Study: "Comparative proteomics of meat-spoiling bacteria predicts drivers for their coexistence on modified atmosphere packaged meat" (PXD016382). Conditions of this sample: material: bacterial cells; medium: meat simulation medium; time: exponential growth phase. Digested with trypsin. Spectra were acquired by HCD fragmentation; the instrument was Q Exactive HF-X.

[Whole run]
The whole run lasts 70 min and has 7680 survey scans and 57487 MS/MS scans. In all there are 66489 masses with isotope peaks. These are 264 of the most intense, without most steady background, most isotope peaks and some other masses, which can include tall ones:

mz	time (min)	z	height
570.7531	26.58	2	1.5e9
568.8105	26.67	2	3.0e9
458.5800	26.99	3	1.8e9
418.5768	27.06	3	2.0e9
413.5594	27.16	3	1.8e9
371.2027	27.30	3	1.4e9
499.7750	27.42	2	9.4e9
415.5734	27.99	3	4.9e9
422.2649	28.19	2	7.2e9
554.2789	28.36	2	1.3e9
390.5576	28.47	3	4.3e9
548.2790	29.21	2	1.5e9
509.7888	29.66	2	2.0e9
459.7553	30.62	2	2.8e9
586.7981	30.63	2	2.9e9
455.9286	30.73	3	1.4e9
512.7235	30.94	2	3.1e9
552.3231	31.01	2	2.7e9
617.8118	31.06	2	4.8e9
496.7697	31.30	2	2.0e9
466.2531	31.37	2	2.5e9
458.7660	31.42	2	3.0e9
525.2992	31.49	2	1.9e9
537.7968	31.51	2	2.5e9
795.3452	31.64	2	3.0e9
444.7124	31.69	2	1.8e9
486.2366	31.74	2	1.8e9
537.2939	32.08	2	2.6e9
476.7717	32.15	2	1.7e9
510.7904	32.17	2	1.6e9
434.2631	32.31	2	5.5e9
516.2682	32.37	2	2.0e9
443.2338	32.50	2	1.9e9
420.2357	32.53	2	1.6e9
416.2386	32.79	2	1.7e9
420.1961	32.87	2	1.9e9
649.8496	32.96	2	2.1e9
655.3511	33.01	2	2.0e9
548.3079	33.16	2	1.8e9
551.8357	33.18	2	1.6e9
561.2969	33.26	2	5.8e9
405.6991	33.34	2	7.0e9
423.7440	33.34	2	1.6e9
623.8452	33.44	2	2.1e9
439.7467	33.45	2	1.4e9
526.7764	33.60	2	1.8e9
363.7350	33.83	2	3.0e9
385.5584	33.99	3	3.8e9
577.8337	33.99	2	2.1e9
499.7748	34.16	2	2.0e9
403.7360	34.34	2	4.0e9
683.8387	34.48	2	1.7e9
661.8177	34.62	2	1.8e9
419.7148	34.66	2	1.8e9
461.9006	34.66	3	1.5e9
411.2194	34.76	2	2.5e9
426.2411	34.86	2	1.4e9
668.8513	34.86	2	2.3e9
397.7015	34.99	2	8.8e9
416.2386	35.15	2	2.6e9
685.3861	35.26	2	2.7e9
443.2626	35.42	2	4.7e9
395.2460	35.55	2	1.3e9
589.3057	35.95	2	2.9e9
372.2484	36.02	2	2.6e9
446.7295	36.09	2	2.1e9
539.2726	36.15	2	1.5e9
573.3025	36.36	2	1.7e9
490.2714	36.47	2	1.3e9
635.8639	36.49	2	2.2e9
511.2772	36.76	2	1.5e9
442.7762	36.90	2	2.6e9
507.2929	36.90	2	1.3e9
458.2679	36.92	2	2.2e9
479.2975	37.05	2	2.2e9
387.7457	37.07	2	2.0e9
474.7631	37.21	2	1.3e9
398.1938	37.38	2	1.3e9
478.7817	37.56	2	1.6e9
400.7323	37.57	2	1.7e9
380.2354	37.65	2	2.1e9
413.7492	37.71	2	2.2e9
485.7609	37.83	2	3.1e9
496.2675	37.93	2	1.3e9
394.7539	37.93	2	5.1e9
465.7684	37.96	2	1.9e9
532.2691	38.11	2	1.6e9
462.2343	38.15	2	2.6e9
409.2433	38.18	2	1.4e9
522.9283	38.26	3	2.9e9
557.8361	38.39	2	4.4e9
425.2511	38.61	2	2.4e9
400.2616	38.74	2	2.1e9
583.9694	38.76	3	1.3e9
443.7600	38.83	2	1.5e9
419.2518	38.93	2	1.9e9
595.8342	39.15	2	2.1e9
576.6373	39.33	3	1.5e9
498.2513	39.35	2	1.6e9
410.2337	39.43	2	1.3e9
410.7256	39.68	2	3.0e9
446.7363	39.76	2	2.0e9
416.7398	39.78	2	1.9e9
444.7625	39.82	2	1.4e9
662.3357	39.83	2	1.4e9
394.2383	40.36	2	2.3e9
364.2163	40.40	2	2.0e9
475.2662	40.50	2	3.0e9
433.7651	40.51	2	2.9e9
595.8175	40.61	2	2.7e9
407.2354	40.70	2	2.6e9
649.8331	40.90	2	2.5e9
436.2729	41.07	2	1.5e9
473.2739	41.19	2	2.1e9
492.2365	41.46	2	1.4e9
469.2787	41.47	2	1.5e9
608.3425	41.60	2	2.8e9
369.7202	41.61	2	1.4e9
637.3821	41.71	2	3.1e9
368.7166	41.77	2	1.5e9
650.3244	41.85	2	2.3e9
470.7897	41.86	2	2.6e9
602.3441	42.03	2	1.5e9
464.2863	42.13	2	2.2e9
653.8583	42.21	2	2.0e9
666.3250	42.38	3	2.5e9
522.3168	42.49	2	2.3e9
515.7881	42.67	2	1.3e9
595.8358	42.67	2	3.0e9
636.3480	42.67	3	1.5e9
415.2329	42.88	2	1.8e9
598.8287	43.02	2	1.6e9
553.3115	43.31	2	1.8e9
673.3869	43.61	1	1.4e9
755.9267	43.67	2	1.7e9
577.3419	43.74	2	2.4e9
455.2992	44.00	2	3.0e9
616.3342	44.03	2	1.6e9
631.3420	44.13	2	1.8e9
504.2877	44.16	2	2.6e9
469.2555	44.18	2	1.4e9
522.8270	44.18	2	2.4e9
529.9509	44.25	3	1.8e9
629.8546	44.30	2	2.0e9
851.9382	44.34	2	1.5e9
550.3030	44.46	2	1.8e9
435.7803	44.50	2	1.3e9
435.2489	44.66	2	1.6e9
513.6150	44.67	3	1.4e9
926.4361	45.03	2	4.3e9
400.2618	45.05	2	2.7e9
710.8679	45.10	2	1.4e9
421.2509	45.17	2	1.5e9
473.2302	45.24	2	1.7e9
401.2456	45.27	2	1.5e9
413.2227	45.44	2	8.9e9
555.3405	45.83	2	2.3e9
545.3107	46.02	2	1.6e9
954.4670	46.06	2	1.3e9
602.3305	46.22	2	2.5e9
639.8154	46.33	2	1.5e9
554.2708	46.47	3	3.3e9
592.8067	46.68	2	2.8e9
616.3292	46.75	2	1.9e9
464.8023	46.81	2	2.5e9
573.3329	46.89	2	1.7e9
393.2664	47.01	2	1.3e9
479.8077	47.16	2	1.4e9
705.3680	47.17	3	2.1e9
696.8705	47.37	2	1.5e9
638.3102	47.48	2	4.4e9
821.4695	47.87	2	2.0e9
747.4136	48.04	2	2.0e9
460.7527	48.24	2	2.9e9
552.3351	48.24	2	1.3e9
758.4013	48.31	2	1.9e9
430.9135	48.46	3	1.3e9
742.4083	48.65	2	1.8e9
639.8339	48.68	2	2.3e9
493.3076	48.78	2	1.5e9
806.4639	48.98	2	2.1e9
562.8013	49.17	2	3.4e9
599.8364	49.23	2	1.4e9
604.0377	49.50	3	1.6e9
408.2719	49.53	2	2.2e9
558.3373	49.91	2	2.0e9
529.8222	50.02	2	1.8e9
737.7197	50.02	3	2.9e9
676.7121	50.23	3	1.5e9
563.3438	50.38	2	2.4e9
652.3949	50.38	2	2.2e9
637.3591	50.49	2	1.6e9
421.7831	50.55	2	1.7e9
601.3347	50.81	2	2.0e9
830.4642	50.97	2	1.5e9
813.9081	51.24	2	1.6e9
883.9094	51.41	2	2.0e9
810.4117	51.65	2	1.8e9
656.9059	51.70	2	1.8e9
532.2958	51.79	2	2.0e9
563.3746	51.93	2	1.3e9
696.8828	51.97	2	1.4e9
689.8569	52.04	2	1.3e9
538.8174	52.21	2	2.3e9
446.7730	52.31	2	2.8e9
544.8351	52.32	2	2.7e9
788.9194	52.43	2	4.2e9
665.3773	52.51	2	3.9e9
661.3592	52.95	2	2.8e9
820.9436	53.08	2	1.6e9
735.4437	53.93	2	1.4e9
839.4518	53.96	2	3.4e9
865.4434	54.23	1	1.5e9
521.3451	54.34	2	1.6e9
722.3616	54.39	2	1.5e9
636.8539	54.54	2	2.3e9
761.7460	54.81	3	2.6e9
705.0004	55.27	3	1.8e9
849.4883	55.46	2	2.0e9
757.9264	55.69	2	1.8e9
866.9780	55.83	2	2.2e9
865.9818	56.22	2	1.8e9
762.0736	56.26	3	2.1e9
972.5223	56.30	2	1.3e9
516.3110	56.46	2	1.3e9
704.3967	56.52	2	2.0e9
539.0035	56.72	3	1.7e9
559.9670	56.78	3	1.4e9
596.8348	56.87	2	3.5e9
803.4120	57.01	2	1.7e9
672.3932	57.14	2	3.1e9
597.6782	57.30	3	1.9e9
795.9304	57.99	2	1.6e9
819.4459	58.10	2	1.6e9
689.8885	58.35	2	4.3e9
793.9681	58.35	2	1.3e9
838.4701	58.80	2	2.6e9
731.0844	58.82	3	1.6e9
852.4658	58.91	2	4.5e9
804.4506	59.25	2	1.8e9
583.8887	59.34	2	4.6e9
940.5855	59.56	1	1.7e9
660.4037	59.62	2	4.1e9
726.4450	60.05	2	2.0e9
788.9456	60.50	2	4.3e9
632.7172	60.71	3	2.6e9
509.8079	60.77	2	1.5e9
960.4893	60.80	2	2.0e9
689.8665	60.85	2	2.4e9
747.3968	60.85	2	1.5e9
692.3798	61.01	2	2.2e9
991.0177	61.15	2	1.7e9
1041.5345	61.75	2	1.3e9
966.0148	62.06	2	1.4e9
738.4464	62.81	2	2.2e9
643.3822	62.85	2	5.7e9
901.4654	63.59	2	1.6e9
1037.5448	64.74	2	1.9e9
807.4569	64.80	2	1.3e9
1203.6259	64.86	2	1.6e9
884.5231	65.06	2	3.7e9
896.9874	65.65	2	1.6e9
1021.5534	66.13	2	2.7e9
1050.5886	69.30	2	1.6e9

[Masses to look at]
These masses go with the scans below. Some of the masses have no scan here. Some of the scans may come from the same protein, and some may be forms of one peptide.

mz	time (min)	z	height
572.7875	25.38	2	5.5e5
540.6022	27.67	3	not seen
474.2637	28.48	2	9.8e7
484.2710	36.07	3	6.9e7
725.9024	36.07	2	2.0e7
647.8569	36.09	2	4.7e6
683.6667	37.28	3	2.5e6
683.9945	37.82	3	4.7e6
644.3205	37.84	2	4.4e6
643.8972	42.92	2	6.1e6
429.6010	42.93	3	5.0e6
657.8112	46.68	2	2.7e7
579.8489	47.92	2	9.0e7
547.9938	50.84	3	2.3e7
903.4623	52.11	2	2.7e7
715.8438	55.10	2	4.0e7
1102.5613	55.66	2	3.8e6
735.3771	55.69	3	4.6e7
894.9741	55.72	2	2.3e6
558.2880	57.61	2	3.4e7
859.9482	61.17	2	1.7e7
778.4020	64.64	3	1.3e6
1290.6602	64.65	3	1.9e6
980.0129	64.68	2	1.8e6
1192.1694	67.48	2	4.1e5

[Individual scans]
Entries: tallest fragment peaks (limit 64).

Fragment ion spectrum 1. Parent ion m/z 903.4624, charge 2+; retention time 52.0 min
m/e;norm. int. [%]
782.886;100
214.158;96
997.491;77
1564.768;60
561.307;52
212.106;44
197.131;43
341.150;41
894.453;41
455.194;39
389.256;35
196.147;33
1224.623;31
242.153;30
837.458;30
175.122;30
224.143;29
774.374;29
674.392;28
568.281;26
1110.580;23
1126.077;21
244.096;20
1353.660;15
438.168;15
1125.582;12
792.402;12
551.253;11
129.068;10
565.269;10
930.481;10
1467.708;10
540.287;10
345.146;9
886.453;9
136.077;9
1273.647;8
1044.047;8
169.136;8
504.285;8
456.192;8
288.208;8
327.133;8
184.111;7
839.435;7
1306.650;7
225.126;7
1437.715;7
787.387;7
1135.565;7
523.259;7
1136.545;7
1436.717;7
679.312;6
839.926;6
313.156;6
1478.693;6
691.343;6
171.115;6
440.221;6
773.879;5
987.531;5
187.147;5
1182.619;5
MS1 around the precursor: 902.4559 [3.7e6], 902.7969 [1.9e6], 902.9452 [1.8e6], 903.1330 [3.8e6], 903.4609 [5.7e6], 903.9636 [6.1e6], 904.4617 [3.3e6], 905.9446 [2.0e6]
Possible sequences:
1. QLPNENIC(+57.02)YLGDTLR	0.99
Protein: Glutamate racemase (murI, A0A1D2LZX2)
Fragment annotation:
- Imm-Y, 136.077
- int(LG), 171.115
- y1, 175.122
- int(PN-CO), 184.111
- int(PN), 212.106
- a2, 214.158
- b2-H2O, 224.143
- b2-NH3, 225.126
- b2, 242.153
- int(NE), 244.096
- y2, 288.208
- int(PNE), 341.150
- y3, 389.256
- int(PNEN), 455.194
- y4, 504.285
- y5, 561.307
- b5-NH3, 565.269
- int(PNENI), 568.281
- y6, 674.392
- b6-NH3, 679.312
- y13-H2O^2+, 773.879
- y13-NH3^2+, 774.374
- y13^2+, 782.886
- b7-NH3, 792.402
- y7, 837.458
- y14^2+, 839.435
- p-H2O^2+, 894.453
- y8, 997.491
- y9, 1110.580
- y10, 1224.623
- y11, 1353.660
- y12, 1467.708
- y13, 1564.768

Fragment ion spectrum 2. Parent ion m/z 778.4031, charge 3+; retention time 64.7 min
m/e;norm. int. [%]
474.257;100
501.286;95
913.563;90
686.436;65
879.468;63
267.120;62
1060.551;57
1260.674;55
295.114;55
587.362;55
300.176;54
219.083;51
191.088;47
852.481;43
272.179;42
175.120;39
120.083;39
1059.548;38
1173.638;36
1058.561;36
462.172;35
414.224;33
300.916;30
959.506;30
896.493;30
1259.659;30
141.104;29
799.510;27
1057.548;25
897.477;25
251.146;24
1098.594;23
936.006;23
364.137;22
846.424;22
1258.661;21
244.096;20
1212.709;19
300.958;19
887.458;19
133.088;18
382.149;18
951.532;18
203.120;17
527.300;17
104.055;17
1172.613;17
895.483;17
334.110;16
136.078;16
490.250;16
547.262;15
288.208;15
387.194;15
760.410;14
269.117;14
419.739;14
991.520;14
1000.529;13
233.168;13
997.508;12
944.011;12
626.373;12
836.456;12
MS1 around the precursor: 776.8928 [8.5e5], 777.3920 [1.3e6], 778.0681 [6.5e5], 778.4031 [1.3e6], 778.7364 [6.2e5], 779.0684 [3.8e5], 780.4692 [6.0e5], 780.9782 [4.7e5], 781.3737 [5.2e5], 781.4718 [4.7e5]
Possible sequences: unassigned

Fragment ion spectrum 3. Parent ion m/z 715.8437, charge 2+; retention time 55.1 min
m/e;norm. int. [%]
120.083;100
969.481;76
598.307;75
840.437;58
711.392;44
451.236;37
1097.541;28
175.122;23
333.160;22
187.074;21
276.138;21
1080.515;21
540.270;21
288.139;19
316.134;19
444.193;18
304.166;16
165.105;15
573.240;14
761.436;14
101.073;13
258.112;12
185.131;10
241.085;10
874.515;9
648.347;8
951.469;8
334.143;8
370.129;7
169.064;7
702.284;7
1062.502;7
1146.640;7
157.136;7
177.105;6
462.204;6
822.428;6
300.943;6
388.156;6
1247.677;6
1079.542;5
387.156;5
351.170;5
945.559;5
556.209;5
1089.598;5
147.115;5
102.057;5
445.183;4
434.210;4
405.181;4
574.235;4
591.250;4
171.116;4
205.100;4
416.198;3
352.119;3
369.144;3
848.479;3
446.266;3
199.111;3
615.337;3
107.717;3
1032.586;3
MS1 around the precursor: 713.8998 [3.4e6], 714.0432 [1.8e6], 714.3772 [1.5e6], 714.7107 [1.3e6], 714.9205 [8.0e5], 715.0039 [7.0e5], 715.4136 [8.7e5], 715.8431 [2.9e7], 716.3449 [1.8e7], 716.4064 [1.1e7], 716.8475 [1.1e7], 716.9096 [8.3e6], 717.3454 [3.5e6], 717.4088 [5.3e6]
Possible sequences:
1. EGFQEEIFFER	0.99
Protein: DUF1027 domain-containing protein (BTBSAS_10106, A0A1D2LL36)
Fragment annotation:
- Imm-Q, 101.073
- a1, 102.057
- Imm-F, 120.083
- b2-H2O, 169.064
- y1, 175.122
- int(GF-CO), 177.105
- b2, 187.074
- int(GF), 205.100
- int(QE), 258.112
- int(FQ), 276.138
- y2, 304.166
- b3-H2O, 316.134
- int(GFQ), 333.160
- b3, 334.143
- int(QEE-H2O), 369.144
- int(QEE), 387.156
- int(FQE), 405.181
- y3-NH3, 434.210
- b4-H2O, 444.193
- y3, 451.236
- b4, 462.204
- y8-H2O^2+, 540.270
- b5-H2O, 573.240
- b5, 591.250
- y4, 598.307
- b6-H2O, 702.284
- y5, 711.392
- y6-H2O, 822.428
- y6, 840.437
- y7-H2O, 951.469
- y7, 969.481
- y8-NH3, 1080.515
- y8, 1097.541

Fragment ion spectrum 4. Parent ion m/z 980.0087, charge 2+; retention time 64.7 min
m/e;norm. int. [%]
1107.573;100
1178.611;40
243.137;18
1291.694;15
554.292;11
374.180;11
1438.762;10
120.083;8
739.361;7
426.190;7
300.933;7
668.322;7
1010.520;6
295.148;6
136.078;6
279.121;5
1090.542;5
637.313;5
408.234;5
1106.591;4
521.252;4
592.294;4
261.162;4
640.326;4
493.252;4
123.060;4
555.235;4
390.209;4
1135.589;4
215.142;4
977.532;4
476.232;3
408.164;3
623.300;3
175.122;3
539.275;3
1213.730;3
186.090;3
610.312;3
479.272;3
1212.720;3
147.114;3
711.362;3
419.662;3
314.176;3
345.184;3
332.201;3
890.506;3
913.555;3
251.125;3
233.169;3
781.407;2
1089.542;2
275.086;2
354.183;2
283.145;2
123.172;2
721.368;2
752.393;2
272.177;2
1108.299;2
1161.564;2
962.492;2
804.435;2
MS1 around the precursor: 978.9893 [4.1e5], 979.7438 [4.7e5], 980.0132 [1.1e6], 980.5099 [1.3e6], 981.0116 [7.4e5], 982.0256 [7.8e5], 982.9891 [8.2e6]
Possible sequences:
1. LEMFFIAPPYIGQGYGR	0.99
Protein: GNAT family N-acetyltransferase (CNY62_12555, A0A291C0L5)
Fragment annotation:
- Imm-F, 120.083
- Imm-Y, 136.078
- y1, 175.122
- int(GQ), 186.090
- a2, 215.142
- int(FI-CO), 233.169
- b2, 243.137
- int(MF-CO), 251.125
- int(FI), 261.162
- int(MF), 279.121
- int(FF), 295.148
- int(FIA), 332.201
- b3, 374.180
- int(EMF), 408.164
- int(FFI), 408.234
- int(MFF), 426.190
- int(FFIA), 479.272
- a4, 493.252
- b4, 521.252
- int(MFFI), 539.275
- y10^2+, 554.292
- int(EMFF), 555.235
- y6, 637.313
- a5, 640.326
- b5, 668.322
- b6, 781.407
- y9, 1010.520
- y10-NH3, 1090.542
- y10, 1107.573
- y11, 1178.611
- y12, 1291.694
- y13, 1438.762

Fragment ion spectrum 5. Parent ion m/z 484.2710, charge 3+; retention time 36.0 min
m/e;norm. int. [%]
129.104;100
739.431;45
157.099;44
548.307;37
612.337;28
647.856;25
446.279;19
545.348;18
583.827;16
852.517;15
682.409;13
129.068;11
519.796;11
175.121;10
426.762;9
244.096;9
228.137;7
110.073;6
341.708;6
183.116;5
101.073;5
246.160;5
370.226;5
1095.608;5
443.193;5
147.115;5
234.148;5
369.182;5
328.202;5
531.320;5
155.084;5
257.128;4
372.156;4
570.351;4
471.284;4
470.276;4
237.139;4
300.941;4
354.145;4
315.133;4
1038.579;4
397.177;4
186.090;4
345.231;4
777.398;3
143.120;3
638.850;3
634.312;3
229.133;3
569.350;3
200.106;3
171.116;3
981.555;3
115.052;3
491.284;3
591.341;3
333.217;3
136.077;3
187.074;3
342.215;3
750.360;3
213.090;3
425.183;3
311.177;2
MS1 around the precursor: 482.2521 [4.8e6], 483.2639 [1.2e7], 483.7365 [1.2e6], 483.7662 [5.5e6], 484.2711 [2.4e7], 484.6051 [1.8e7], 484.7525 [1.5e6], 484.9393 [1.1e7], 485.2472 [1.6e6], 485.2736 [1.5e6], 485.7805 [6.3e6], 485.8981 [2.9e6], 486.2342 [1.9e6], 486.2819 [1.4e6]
Possible sequences:
1. GVAGAGGEIGHVTVAR	0.99
Protein: Glucokinase (glcK, A0A1D2LU08)
Fragment annotation:
- int(AG-CO), 101.073
- Imm-H, 110.073
- int(GG), 115.052
- int(AG), 129.068
- a2, 129.104
- int(VA-CO), 143.120
- b2, 157.099
- int(VA), 171.116
- y1, 175.121
- int(GAG), 186.090
- int(GE), 187.074
- int(AGA), 200.106
- b3, 228.137
- y2-NH3, 229.133
- int(HV), 237.139
- int(GGE), 244.096
- y2, 246.160
- int(AGAG), 257.128
- int(AGGE), 315.133
- y3-NH3, 328.202
- y6^2+, 341.708
- y3, 345.231
- y8^2+, 426.762
- y4, 446.279
- y9^2+, 491.284
- y10^2+, 519.796
- y5, 545.348
- y11^2+, 548.307
- y12^2+, 583.827
- y13^2+, 612.337
- y14-H2O^2+, 638.850
- y14^2+, 647.856
- y6, 682.409
- y7, 739.431
- y8, 852.517
- y9, 981.555
- y10, 1038.579
- y11, 1095.608

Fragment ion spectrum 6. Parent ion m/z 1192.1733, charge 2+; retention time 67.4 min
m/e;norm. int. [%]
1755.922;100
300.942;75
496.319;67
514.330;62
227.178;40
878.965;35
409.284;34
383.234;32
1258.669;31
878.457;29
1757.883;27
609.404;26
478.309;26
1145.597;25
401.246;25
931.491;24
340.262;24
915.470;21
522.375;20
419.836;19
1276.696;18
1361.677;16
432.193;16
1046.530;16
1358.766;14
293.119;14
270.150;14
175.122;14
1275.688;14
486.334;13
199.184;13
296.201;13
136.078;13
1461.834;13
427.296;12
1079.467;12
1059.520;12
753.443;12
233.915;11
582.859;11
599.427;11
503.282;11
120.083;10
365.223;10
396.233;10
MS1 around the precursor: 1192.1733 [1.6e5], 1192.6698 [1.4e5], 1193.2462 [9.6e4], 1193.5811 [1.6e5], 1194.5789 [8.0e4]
Possible sequences: no reliable match

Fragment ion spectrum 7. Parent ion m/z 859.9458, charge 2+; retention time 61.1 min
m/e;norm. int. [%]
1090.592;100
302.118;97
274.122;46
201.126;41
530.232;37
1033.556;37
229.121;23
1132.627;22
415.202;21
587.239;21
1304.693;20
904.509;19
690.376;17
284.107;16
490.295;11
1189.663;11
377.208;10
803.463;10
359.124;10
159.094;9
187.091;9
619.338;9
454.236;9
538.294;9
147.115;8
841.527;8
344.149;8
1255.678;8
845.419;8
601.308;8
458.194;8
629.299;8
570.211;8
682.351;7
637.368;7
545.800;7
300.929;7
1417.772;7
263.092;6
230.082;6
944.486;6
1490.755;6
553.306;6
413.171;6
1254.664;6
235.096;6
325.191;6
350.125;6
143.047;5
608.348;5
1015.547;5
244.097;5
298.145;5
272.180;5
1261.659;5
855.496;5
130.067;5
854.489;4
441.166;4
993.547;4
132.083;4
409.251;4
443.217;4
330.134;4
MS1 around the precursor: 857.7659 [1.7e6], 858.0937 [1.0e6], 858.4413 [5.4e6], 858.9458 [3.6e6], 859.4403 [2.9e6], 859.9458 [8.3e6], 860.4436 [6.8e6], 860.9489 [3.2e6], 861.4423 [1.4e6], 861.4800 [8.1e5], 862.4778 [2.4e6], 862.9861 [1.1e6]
Possible sequences:
1. DWLDVPNLEVEYVK	0.99
Protein: Glutamate racemase (murI, A0A1D2LZX2)
Fragment annotation:
- y1, 147.115
- Imm-W, 159.094
- a2, 274.122
- b2-H2O, 284.107
- b2, 302.118
- int(PNL), 325.191
- y3, 409.251
- b3, 415.202
- int(PNLE), 454.236
- b4, 530.232
- y4, 538.294
- y9^2+, 545.800
- int(PNLEV), 553.306
- a5, 601.308
- b5, 629.299
- y5, 637.368
- int(PNLEVE), 682.351
- y8, 993.547
- y9, 1090.592
- y10, 1189.663
- y11, 1304.693
- y12, 1417.772
Probably co-isolated: DIDNEVETLAELTEK (2+, m/z 859.93): b2 229.121, b3 344.149, y3 377.208, b4 458.194, y4 490.295, b5 587.239, y5 619.338, y6 690.376, y7 803.463, y8 904.509, y9 1033.556, y10 1132.627

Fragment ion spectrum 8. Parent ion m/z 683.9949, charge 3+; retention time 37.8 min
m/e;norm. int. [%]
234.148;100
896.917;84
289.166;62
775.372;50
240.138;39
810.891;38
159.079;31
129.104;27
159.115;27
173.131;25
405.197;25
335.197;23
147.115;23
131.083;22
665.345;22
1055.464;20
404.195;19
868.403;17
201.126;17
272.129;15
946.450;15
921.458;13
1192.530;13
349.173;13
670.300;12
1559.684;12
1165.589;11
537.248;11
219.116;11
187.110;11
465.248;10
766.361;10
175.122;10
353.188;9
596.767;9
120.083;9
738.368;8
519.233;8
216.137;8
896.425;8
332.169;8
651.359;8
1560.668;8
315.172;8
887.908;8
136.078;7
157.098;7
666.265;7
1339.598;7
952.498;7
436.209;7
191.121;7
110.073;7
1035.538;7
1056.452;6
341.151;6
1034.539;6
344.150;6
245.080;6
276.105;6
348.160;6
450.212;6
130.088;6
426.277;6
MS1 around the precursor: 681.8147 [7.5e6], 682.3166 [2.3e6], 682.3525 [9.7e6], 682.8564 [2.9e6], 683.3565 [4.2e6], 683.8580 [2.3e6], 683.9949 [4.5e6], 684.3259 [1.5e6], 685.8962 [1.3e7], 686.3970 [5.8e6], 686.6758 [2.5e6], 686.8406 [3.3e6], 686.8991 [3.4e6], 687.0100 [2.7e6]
Possible sequences:
1. ASVGDAPIFHGSGSTETSN(+0.98)SK	0.99
Protein: PTS fructose transporter subunit IIC (CNY62_08395, A0A291BZ62)
Fragment annotation:
- Imm-H, 110.073
- Imm-F, 120.083
- y1-H2O, 129.104
- y1-NH3, 130.088
- a2, 131.083
- y1, 147.115
- int(VG), 157.098
- b2, 159.079
- int(SV-CO), 159.115
- int(SV), 187.110
- y2-H2O, 216.137
- y2, 234.148
- b3-H2O, 240.138
- int(VGD), 272.129
- b4, 315.172
- int(GDAP), 341.151
- y3, 349.173
- y4, 436.209
- y11-H2O^2+, 519.233
- y12^2+, 596.767
- y13^2+, 670.300
- y15-H2O^2+, 766.361
- y15^2+, 775.372
- y16^2+, 810.891
- y17^2+, 868.403
- y18-H2O^2+, 887.908
- y18^2+, 896.917
- y19^2+, 946.450
- y11, 1055.464
- y12, 1192.530
- y13, 1339.598

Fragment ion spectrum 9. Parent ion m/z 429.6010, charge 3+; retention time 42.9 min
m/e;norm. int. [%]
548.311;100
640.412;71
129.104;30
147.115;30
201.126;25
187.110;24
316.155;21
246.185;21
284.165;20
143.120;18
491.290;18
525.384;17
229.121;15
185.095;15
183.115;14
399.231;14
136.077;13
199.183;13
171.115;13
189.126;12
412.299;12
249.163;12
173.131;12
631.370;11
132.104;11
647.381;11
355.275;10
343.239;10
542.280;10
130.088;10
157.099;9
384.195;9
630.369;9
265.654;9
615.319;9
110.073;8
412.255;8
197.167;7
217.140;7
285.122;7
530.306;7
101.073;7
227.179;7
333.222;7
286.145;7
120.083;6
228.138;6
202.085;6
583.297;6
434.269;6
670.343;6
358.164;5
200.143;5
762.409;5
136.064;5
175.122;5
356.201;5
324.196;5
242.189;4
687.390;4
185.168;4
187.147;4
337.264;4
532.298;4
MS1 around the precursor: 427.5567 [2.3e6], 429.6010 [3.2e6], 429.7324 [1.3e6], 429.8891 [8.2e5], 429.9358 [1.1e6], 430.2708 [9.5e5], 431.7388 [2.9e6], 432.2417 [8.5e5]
Possible sequences:
1. KLIGIDVGGTSVK	0.99
Protein: Glucokinase (glcK, A0A1D2LU08)
Fragment annotation:
- y1-H2O, 129.104
- y1-NH3, 130.088
- int(IG-CO), 143.120
- y1, 147.115
- int(VG), 157.099
- int(IG), 171.115
- int(SV), 187.110
- int(LI-CO), 199.183
- int(ID-CO), 201.126
- int(LI), 227.179
- int(ID), 229.121
- b2, 242.189
- y2, 246.185
- y6-H2O^2+, 265.654
- int(GID), 286.145
- y7^2+, 324.196
- b3-H2O, 337.264
- b3, 355.275
- int(IGID), 399.231
- b4, 412.299
- y4, 434.269
- y5, 491.290
- b5, 525.384
- y6-H2O, 530.306
- y6, 548.311
- b6, 640.412
- y7, 647.381
- y8, 762.409

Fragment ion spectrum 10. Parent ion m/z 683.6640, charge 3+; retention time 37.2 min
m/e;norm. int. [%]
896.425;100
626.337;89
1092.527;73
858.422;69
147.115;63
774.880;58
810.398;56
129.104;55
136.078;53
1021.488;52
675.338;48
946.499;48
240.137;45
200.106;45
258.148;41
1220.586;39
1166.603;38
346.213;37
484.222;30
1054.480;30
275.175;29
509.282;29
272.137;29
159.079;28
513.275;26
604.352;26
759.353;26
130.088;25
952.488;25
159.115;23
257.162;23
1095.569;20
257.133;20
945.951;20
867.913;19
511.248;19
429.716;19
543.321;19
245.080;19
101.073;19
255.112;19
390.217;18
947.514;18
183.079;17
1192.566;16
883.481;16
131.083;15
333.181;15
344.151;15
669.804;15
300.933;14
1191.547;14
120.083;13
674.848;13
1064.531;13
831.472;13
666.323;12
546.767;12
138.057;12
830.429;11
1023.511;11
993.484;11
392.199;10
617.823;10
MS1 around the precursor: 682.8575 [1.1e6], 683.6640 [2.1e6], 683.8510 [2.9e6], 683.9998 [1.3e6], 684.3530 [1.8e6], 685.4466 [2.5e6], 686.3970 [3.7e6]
Compared with scan 8, this peptide measures about 0.99 Da lighter. Shared peaks include that scan's b2 and y1. Shifted by that mass, divided by the ion's charge: scan 8's y11 to 1054.480, y12 to 1191.547, y13^2+ to 669.804, y15^2+ to 774.880, y16^2+ to 810.398.
Possible sequences:
1. ASVGDAPIFHGSGSTETSNSK	0.90
Protein: PTS fructose transporter subunit IIC (CNY62_08395, A0A291BZ62)
Fragment annotation:
- Imm-F, 120.083
- y1-H2O, 129.104
- y1-NH3, 130.088
- a2, 131.083
- y1, 147.115
- b2, 159.079
- b3-H2O, 240.137
- b3, 258.148
- y13^2+, 669.804
- y15^2+, 774.880
- y16^2+, 810.398
- y17^2+, 867.913
- y18^2+, 896.425
- y19^2+, 945.951
- y11, 1054.480
- y12, 1191.547
Probably co-isolated: DRPDFQVYAQK (2+, m/z 683.85): b2 272.137, y2 275.175, y3 346.213, b4 484.222, y4 509.282, b6 759.353, b7 858.422, y7 883.481, b8 1021.488, b9 1092.527, y9 1095.569, b10 1220.586

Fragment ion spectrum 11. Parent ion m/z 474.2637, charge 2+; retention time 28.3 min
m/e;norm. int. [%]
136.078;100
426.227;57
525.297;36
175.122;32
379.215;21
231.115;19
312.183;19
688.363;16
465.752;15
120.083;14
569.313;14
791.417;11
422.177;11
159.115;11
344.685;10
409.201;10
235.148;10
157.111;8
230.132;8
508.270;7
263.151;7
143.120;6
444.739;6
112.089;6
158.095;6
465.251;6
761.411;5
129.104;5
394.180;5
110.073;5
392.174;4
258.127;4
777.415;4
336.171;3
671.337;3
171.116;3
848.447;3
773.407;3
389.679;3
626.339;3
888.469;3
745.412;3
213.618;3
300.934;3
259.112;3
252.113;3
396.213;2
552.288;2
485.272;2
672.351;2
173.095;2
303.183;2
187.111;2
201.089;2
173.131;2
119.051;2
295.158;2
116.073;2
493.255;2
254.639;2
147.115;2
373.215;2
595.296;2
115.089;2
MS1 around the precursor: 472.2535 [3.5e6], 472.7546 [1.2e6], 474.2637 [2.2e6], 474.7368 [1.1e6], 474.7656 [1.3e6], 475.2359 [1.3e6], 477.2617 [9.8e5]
Possible sequences:
1. RPVTDGFR	0.75
Protein: PTS fructose transporter subunit IIC (CNY62_08395, A0A291BZ62), if the peptide is right
Fragment annotation:
- Imm-R-NH3, 112.089
- Imm-F, 120.083
- y1-H2O, 157.111
- y1-NH3, 158.095
- y1, 175.122
- y3, 379.215
- y7^2+, 396.213
- p-NH3^2+, 465.752
- b5-NH3, 552.288
- b5, 569.313
- y5, 595.296
- b6, 626.339
- a7, 745.412
- b7, 773.407
- y7, 791.417

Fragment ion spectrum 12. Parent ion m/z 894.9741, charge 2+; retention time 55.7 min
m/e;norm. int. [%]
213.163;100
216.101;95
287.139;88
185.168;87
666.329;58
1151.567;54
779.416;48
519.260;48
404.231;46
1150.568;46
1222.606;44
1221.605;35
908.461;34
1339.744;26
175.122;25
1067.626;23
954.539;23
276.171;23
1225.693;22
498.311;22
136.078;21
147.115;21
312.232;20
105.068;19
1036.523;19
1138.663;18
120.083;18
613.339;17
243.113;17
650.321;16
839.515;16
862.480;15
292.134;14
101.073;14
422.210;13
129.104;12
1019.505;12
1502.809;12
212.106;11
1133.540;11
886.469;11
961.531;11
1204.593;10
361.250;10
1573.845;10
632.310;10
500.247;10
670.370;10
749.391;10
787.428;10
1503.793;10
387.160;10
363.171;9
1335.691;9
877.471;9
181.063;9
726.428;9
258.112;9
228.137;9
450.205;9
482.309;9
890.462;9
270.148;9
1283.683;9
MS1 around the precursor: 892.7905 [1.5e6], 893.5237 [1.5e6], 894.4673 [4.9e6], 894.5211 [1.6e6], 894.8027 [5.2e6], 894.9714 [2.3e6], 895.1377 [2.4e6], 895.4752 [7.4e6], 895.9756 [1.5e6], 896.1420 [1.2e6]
Possible sequences:
1. SQAYNSALDLLDHTIK	0.99
Protein: Glutamate racemase (murI, A0A1D2LZX2)
Fragment annotation:
- Imm-Q, 101.073
- y1-H2O, 129.104
- Imm-Y, 136.078
- y1, 147.115
- b2, 216.101
- b3, 287.139
- y3, 361.250
- int(QAY), 363.171
- a4, 422.210
- b4, 450.205
- y4, 498.311
- y5, 613.339
- y12^2+, 670.370
- y6, 726.428
- y14^2+, 787.428
- y7, 839.515
- y8, 954.539
- y9, 1067.626
- y10, 1138.663
- y11, 1225.693
- y12, 1339.744
- y13, 1502.809
- y14, 1573.845

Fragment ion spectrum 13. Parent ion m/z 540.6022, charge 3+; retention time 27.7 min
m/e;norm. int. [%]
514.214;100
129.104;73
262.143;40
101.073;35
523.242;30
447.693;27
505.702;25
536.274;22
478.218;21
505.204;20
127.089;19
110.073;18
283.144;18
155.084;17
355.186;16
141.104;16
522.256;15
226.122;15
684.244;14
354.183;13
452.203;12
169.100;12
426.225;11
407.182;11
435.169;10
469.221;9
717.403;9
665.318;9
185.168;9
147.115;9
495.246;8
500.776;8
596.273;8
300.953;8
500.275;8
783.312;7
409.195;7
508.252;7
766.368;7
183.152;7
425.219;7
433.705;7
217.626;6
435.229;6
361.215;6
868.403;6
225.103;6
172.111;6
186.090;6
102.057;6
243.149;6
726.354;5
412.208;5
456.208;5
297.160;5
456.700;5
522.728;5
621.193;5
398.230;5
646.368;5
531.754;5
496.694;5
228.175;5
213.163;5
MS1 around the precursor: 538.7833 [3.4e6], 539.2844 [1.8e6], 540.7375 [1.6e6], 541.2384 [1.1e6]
Possible sequences:
1. APIFHGSGSTETSNSK	0.90
Protein: PTS fructose transporter subunit IIC (CNY62_08395, A0A291BZ62)
Fragment annotation:
- Imm-E, 102.057
- Imm-H, 110.073
- y1-H2O, 129.104
- a2, 141.104
- y1, 147.115
- b2, 169.100
- y4, 435.229
- y5, 536.274
- y12^2+, 596.273
- y6, 665.318
- y14^2+, 726.354
- y7, 766.368

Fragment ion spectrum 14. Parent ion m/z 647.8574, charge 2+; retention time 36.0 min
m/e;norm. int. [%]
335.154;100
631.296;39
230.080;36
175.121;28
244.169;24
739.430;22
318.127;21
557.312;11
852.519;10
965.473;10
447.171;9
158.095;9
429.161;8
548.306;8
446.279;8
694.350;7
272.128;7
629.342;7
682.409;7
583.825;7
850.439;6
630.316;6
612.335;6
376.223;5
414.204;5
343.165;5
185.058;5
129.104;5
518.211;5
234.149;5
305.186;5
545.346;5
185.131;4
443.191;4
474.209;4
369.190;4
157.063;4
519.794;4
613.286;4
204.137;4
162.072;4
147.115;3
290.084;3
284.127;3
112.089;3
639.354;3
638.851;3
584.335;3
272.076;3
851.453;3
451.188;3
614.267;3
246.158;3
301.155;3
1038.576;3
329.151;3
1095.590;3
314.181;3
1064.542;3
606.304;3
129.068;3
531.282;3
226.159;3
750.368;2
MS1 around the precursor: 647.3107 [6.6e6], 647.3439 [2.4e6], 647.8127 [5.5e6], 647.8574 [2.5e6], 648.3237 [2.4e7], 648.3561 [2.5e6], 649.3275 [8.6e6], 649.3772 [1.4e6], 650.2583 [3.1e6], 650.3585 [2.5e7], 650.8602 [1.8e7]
Compared with scan 5, this peptide measures about 156.09 Da lighter. The two peak together, so the shorter may have broken off the longer in the ion source. Shared peaks include scan 5's y7, y8, y10, y10^2+, y11, y11^2+, y12^2+ and y13^2+.
Possible sequences:
1. AGAGGEIGHVTVAR	0.99
Protein: Glucokinase (glcK, A0A1D2LU08)
Fragment annotation:
- Imm-R-NH3, 112.089
- b2, 129.068
- y1-NH3, 158.095
- y1, 175.121
- y2, 246.158
- b6, 443.191
- y4, 446.279
- y10^2+, 519.794
- y5, 545.346
- y11^2+, 548.306
- y12^2+, 583.825
- y13^2+, 612.335
- p-H2O^2+, 638.851
- p-H2O^2+ isotope, 639.354
- y6, 682.409
- y7, 739.430
- b9, 750.368
- y8, 852.519
- y10, 1038.576
- y11, 1095.590

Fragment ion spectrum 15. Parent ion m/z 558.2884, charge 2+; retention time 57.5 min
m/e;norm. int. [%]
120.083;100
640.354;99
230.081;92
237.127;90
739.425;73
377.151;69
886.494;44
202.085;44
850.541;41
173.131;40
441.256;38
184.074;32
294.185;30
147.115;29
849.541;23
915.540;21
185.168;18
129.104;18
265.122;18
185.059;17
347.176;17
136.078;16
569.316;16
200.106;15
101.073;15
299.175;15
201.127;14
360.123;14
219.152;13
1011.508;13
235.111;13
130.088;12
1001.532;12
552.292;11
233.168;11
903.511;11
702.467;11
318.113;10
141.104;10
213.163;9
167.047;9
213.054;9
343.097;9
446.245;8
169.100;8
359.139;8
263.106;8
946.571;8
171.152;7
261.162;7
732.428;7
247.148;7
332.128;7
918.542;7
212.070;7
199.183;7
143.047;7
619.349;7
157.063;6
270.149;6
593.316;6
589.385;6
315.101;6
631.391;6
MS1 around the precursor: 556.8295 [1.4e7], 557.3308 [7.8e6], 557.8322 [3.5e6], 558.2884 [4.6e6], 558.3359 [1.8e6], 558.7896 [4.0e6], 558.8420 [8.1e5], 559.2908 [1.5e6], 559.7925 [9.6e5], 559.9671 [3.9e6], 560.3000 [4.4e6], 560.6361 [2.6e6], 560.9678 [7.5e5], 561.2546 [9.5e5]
Possible sequences:
1. NDFVAQFFK	0.99
Protein: Carnitine transport ATP-binding protein OpuCA (opuCA, A0A1D2LR35)
Fragment annotation:
- Imm-Q, 101.073
- Imm-F, 120.083
- y1-H2O, 129.104
- y1-NH3, 130.088
- y1, 147.115
- int(AQ), 200.106
- a2, 202.085
- b2-H2O, 212.070
- b2-NH3, 213.054
- int(FV-CO), 219.152
- b2, 230.081
- int(DF-CO), 235.111
- int(FV), 247.148
- int(DF), 263.106
- y2, 294.185
- int(VAQ), 299.175
- int(AQF), 347.176
- b3-H2O, 359.139
- b3-NH3, 360.123
- b3, 377.151
- y3, 441.256
- int(FVAQ), 446.245
- y4-NH3, 552.292
- y4, 569.316
- y5, 640.354
- y6, 739.425
- y7, 886.494
- y8, 1001.532

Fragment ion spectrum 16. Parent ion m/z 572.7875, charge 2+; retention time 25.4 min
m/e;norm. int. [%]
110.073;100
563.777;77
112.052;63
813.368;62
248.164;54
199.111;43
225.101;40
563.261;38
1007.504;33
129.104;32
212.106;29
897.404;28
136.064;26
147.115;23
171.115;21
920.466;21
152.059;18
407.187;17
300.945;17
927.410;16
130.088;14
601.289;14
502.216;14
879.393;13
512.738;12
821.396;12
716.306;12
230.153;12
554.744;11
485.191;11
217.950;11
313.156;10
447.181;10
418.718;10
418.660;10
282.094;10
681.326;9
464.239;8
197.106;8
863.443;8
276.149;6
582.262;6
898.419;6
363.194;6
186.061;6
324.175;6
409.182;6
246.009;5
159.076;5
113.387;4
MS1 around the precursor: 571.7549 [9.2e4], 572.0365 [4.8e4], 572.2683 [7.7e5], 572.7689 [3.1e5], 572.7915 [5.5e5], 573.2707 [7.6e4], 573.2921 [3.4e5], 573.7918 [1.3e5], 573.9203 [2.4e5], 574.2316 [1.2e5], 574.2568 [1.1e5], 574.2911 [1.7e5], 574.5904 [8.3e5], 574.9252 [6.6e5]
Possible sequences:
1. HSVEEVTDTK	0.99
Protein: DUF1027 domain-containing protein (BTBSAS_10106, A0A1D2LL36)
Fragment annotation:
- Imm-H, 110.073
- y1-H2O, 129.104
- y1-NH3, 130.088
- y1, 147.115
- a2, 197.106
- b2, 225.101
- y2-H2O, 230.153
- y2, 248.164
- b3, 324.175
- y3, 363.194
- y4, 464.239
- p-H2O^2+, 563.777
- b5, 582.262
- b6, 681.326
- y7, 821.396
- b8-H2O, 879.393
- b8, 897.404
- y8, 920.466
- y9, 1007.504

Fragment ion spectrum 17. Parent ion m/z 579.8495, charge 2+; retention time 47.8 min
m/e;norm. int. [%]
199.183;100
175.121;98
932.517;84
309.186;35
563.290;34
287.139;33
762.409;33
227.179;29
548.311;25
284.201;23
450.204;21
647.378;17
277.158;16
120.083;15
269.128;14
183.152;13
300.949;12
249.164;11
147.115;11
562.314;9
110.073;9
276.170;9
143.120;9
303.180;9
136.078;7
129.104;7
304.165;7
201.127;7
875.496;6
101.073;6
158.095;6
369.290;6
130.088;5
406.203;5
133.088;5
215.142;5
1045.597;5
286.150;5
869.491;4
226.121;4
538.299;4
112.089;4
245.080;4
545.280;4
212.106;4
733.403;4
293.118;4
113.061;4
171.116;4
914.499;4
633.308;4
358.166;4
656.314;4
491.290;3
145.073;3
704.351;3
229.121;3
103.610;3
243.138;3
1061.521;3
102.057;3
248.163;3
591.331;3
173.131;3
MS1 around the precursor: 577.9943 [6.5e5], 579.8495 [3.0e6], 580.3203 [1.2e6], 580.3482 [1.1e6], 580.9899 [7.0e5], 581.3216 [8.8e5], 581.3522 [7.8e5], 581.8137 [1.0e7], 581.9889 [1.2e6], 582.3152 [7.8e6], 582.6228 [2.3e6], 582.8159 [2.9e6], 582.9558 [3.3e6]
Relative to scan 9, this peptide measures about 128.10 Da lighter. Shared peaks include scan 9's y1, y5, y6, y7 and y8. Moved by the same mass: scan 9's b3 to 227.179 (b2 here), b4 to 284.201 (b3 here).
Possible sequences:
1. LIGIDVGGTSVK	0.99
Protein: Glucokinase (glcK, A0A1D2LU08)
Fragment annotation:
- y1-H2O, 129.104
- y1-NH3, 130.088
- int(IG-CO), 143.120
- y1, 147.115
- int(IG), 171.116
- a2, 199.183
- int(ID-CO), 201.127
- b2, 227.179
- int(ID), 229.121
- b3, 284.201
- y5, 491.290
- y6, 548.311
- y7, 647.378
- y8, 762.409
- y9, 875.496
- y10-H2O, 914.499
- y10, 932.517
- y11, 1045.597

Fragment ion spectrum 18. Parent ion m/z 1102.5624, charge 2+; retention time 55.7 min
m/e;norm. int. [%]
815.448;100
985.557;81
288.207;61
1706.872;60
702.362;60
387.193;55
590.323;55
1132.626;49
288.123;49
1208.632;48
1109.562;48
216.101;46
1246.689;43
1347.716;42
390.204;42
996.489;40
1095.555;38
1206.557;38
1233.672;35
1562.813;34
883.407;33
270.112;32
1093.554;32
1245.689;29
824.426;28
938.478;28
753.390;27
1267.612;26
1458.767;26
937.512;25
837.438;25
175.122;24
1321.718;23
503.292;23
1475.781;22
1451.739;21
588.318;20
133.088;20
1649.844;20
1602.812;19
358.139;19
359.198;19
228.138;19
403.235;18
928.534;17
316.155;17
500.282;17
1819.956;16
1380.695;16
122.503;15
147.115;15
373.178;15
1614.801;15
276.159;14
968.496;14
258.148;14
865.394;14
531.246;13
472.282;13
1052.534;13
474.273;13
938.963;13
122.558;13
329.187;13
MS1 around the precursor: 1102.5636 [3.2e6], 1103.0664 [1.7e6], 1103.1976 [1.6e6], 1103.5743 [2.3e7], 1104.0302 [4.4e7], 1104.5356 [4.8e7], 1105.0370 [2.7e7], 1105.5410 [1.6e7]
Possible sequences:
1. TNISDAGSHIVGDIAYSLNEK	0.99
Protein: Glucokinase (glcK, A0A1D2LU08)
Fragment annotation:
- y1, 147.115
- b2, 216.101
- int(NI), 228.138
- y2-H2O, 258.148
- y2, 276.159
- int(ISD), 316.155
- b3, 329.187
- y3-NH3, 373.178
- int(ISDA), 387.193
- y3, 390.204
- y4, 503.292
- b5, 531.246
- y5, 590.323
- y6, 753.390
- y7, 824.426
- y16^2+, 837.438
- b9-H2O, 865.394
- b9, 883.407
- y8, 937.512
- y18^2+, 938.478
- a10, 968.496
- b10, 996.489
- y9, 1052.534
- p-H2O^2+, 1093.554
- b11, 1095.555
- y10, 1109.562
- y11, 1208.632
- b13, 1267.612
- y12, 1321.718
- b14, 1380.695
- b15, 1451.739
- y13, 1458.767
- b16, 1614.801

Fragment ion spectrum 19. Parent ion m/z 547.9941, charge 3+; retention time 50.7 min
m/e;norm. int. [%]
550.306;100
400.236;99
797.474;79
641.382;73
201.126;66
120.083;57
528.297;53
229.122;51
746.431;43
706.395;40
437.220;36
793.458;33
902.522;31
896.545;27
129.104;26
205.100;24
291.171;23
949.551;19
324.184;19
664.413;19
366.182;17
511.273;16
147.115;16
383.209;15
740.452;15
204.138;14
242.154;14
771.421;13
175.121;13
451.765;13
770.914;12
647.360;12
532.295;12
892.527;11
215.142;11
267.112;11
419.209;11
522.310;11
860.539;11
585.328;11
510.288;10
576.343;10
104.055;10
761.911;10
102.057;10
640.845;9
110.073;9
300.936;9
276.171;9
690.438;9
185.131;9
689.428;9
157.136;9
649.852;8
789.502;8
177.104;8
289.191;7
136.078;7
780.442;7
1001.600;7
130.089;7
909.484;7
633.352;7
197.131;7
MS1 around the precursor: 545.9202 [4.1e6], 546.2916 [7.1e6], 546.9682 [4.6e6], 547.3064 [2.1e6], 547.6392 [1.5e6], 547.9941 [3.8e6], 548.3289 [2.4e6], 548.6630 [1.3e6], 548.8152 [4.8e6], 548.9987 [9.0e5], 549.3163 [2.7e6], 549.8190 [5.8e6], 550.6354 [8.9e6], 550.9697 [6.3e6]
Possible sequences:
1. EHVAIPVVGVIQPGAR	0.98
Protein: Glutamate racemase (murI, A0A1D2LZX2)
Fragment annotation:
- a1, 102.057
- Imm-H, 110.073
- int(AI-CO), 157.136
- y1, 175.121
- int(AI), 185.131
- int(PV), 197.131
- int(IQ), 242.154
- b2, 267.112
- b6^2+, 324.184
- b3, 366.182
- y4-NH3, 383.209
- y4, 400.236
- b4-H2O, 419.209
- b4, 437.220
- b9^2+, 451.765
- y5-NH3, 511.273
- a5, 522.310
- y5, 528.297
- b5-H2O, 532.295
- b5, 550.306
- y6, 641.382
- b6, 647.360
- y7, 740.452
- b7, 746.431
- y8-NH3, 780.442
- y8, 797.474
- y9, 896.545
- b9, 902.522
- b10, 1001.600
Probably co-isolated: FGVEIYVAAK (2+, m/z 548.81): y1 147.115, b2 205.100, y3 289.191, y6 664.413, y7 793.458, y8 892.527, y9 949.551

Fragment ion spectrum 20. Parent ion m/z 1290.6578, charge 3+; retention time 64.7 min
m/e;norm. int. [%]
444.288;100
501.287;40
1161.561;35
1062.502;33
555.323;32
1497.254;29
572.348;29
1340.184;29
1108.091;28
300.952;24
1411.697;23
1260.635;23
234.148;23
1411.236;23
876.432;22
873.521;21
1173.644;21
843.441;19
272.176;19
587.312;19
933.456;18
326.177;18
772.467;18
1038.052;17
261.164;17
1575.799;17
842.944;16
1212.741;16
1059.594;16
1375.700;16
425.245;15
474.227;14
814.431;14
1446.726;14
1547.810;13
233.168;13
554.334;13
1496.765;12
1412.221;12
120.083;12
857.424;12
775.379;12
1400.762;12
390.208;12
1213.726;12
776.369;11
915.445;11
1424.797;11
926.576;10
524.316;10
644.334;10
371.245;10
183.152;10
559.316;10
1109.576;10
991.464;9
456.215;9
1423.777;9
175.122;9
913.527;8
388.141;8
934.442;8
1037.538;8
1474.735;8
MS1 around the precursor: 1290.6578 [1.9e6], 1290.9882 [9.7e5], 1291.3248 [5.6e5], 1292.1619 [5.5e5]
Possible sequences:
1. SDITGIGMGTPGSINYTDGTVVNAFNLNWTTVQPISK selected as M+1	0.60
2. SDITGIGMGTPGSINYTDGTVVN(+0.98)AFNLNWTTVQPISK	0.15
3. SDITGIGMGTPGSIN(+0.98)YTDGTVVNAFNLNWTTVQPISK	0.10
Protein: Glucokinase (glcK, A0A1D2LU08)
Fragment annotation, taking the likeliest candidate:
- Imm-F, 120.083
- y2, 234.148
- y4, 444.288
- b5-H2O, 456.215
- b5, 474.227
- y5-H2O, 554.334
- y5-NH3, 555.323
- a6, 559.316
- y5, 572.348
- b6, 587.312
- b7, 644.334
- y7, 772.467
- b8, 775.379
- y8, 873.521
- b10-H2O, 915.445
- b10, 933.456
- y9, 1059.594
- y10, 1173.644
- y12, 1400.762
- y26-H2O^2+, 1411.236
- y29^2+, 1547.810

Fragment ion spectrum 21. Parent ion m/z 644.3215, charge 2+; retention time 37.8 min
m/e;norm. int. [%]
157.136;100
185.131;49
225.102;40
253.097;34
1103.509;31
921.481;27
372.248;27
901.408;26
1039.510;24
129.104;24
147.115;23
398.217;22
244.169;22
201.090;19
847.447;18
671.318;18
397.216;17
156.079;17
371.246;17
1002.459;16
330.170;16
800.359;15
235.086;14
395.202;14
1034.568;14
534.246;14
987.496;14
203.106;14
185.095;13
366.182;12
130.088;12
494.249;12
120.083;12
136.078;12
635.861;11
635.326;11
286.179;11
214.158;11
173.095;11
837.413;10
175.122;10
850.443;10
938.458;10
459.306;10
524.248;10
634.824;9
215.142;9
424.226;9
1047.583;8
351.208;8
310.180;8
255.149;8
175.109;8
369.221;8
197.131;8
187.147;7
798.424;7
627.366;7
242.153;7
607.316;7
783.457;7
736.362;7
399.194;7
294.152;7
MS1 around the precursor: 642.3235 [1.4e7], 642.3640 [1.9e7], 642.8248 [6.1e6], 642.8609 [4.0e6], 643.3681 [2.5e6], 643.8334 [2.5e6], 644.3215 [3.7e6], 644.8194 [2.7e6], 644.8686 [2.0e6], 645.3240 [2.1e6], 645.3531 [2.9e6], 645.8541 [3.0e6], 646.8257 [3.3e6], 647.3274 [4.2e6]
Possible sequences:
1. AITTTEFETM(+15.99)K	0.99
Protein: Thioredoxin (CNY62_03835, A0A1D2KBJ1)
Fragment annotation:
- Imm-F, 120.083
- y1-H2O, 129.104
- y1-NH3, 130.088
- y1, 147.115
- a2, 157.136
- b2, 185.131
- b3, 286.179
- y2, 294.152
- b4-H2O, 369.221
- y3, 395.202
- y4, 524.248
- y5-CH4SO, 607.316
- y5, 671.318
- y6-CH4SO, 736.362
- y6, 800.359
- y7-CH4SO, 837.413
- y7, 901.408
- y8-CH4SO, 938.458
- y8, 1002.459
- y9-CH4SO, 1039.510
- y9, 1103.509

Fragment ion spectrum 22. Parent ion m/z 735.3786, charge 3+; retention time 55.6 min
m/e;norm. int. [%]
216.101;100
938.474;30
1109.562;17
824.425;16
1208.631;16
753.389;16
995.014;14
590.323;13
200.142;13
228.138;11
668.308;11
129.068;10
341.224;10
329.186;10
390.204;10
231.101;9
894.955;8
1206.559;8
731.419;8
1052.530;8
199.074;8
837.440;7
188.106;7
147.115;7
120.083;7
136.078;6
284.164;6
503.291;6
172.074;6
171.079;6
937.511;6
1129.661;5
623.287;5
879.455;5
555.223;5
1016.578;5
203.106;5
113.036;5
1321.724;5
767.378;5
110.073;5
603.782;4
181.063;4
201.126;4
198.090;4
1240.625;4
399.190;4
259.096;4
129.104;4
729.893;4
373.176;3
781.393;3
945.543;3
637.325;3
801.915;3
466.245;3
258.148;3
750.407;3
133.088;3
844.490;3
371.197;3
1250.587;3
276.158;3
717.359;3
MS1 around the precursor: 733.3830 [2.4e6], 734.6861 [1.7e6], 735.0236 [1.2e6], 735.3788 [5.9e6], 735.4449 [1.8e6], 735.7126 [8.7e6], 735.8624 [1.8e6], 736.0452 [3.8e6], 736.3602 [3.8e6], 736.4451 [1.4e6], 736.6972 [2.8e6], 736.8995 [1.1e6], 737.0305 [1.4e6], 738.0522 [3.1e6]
Same neutral mass as scan 18, in a different charge state and at about the same time. The peaks in common include that scan's y6, y7, y8, y10, y11, y12, y16^2+ and y18^2+.
Possible sequences:
1. TNISDAGSHIVGDIAYSLNEK	0.99
Protein: Glucokinase (glcK, A0A1D2LU08)
Fragment annotation:
- Imm-H, 110.073
- int(AG), 129.068
- y1-H2O, 129.104
- Imm-Y, 136.078
- y1, 147.115
- a2, 188.106
- b2-H2O, 198.090
- b2-NH3, 199.074
- int(IS), 201.126
- b2, 216.101
- y2-H2O, 258.148
- y2, 276.158
- b3, 329.186
- y3-NH3, 373.176
- y3, 390.204
- b4-NH3, 399.190
- y4, 503.291
- y5, 590.323
- b15-H2O^2+, 717.359
- y13^2+, 729.893
- y6, 753.389
- y15^2+, 801.915
- y7, 824.425
- y16^2+, 837.440
- y17^2+, 894.955
- y8, 937.511
- y18^2+, 938.474
- y19^2+, 995.014
- y10, 1109.562
- y11, 1208.631
- b13-NH3, 1250.587
- y12, 1321.724
Probably co-isolated: NLIIATGSTPIEIK (2+, m/z 735.44): b2 228.138, b3 341.224, y8 844.490, y9 945.543, y10 1016.578, y11 1129.661

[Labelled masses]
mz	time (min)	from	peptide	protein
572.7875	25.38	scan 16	HSVEEVTDTK	DUF1027 domain-containing protein (A0A1D2LL36)
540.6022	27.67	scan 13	APIFHGSGSTETSNSK	PTS fructose transporter subunit IIC (A0A291BZ62)
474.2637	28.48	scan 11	RPVTDGFR (uncertain)	PTS fructose transporter subunit IIC (A0A291BZ62), if the peptide is right
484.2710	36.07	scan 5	GVAGAGGEIGHVTVAR	glcK
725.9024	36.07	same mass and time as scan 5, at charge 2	GVAGAGGEIGHVTVAR	glcK
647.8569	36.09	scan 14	AGAGGEIGHVTVAR	glcK
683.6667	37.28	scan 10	ASVGDAPIFHGSGSTETSNSK	PTS fructose transporter subunit IIC (A0A291BZ62)
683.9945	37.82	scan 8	ASVGDAPIFHGSGSTETSN(+0.98)SK	PTS fructose transporter subunit IIC (A0A291BZ62)
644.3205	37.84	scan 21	AITTTEFETM(+15.99)K	Thioredoxin (A0A1D2KBJ1)
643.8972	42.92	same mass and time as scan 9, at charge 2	KLIGIDVGGTSVK	glcK
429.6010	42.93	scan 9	KLIGIDVGGTSVK	glcK
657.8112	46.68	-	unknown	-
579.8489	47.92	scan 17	LIGIDVGGTSVK	glcK
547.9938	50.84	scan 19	EHVAIPVVGVIQPGAR	murI
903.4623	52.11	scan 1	QLPNENIC(+57.02)YLGDTLR	murI
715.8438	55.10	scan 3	EGFQEEIFFER	DUF1027 domain-containing protein (A0A1D2LL36)
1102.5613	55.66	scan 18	TNISDAGSHIVGDIAYSLNEK	glcK
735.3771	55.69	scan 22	TNISDAGSHIVGDIAYSLNEK	glcK
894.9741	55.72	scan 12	SQAYNSALDLLDHTIK	murI
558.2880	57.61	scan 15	NDFVAQFFK	opuCA
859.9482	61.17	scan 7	DWLDVPNLEVEYVK	murI
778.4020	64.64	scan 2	unknown	-
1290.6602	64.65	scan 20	SDITGIGMGTPGSINYTDGTVVNAFNLNWTTVQPISK selected as M+1 (uncertain)	glcK
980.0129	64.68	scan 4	LEMFFIAPPYIGQGYGR	GNAT family N-acetyltransferase (A0A291C0L5)
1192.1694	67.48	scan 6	unknown	-

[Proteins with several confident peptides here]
- Scans 1, 7, 12 and 19: 4 peptides of Glutamate racemase (murI, A0A1D2LZX2). These scans cover residues 24-38, 85-100, 122-137 and 250-263 of its 269 residues.
- Scans 3 and 16: 2 peptides of DUF1027 domain-containing protein (BTBSAS_10106, A0A1D2LL36). These scans cover residues 17-27 and 116-125 of its 135 residues.
- Scans 5, 9, 14, 17, 18, 20 and 22: 6 peptides of Glucokinase (glcK, A0A1D2LU08). These scans cover residues 4-16, 34-54, 63-99 and 156-171 of its 321 residues.
- Scans 8, 10 and 13: 2 peptides of PTS fructose transporter subunit IIC (CNY62_08395, A0A291BZ62). These scans cover residues 263-283 of its 628 residues. Scan 11 may belong here too.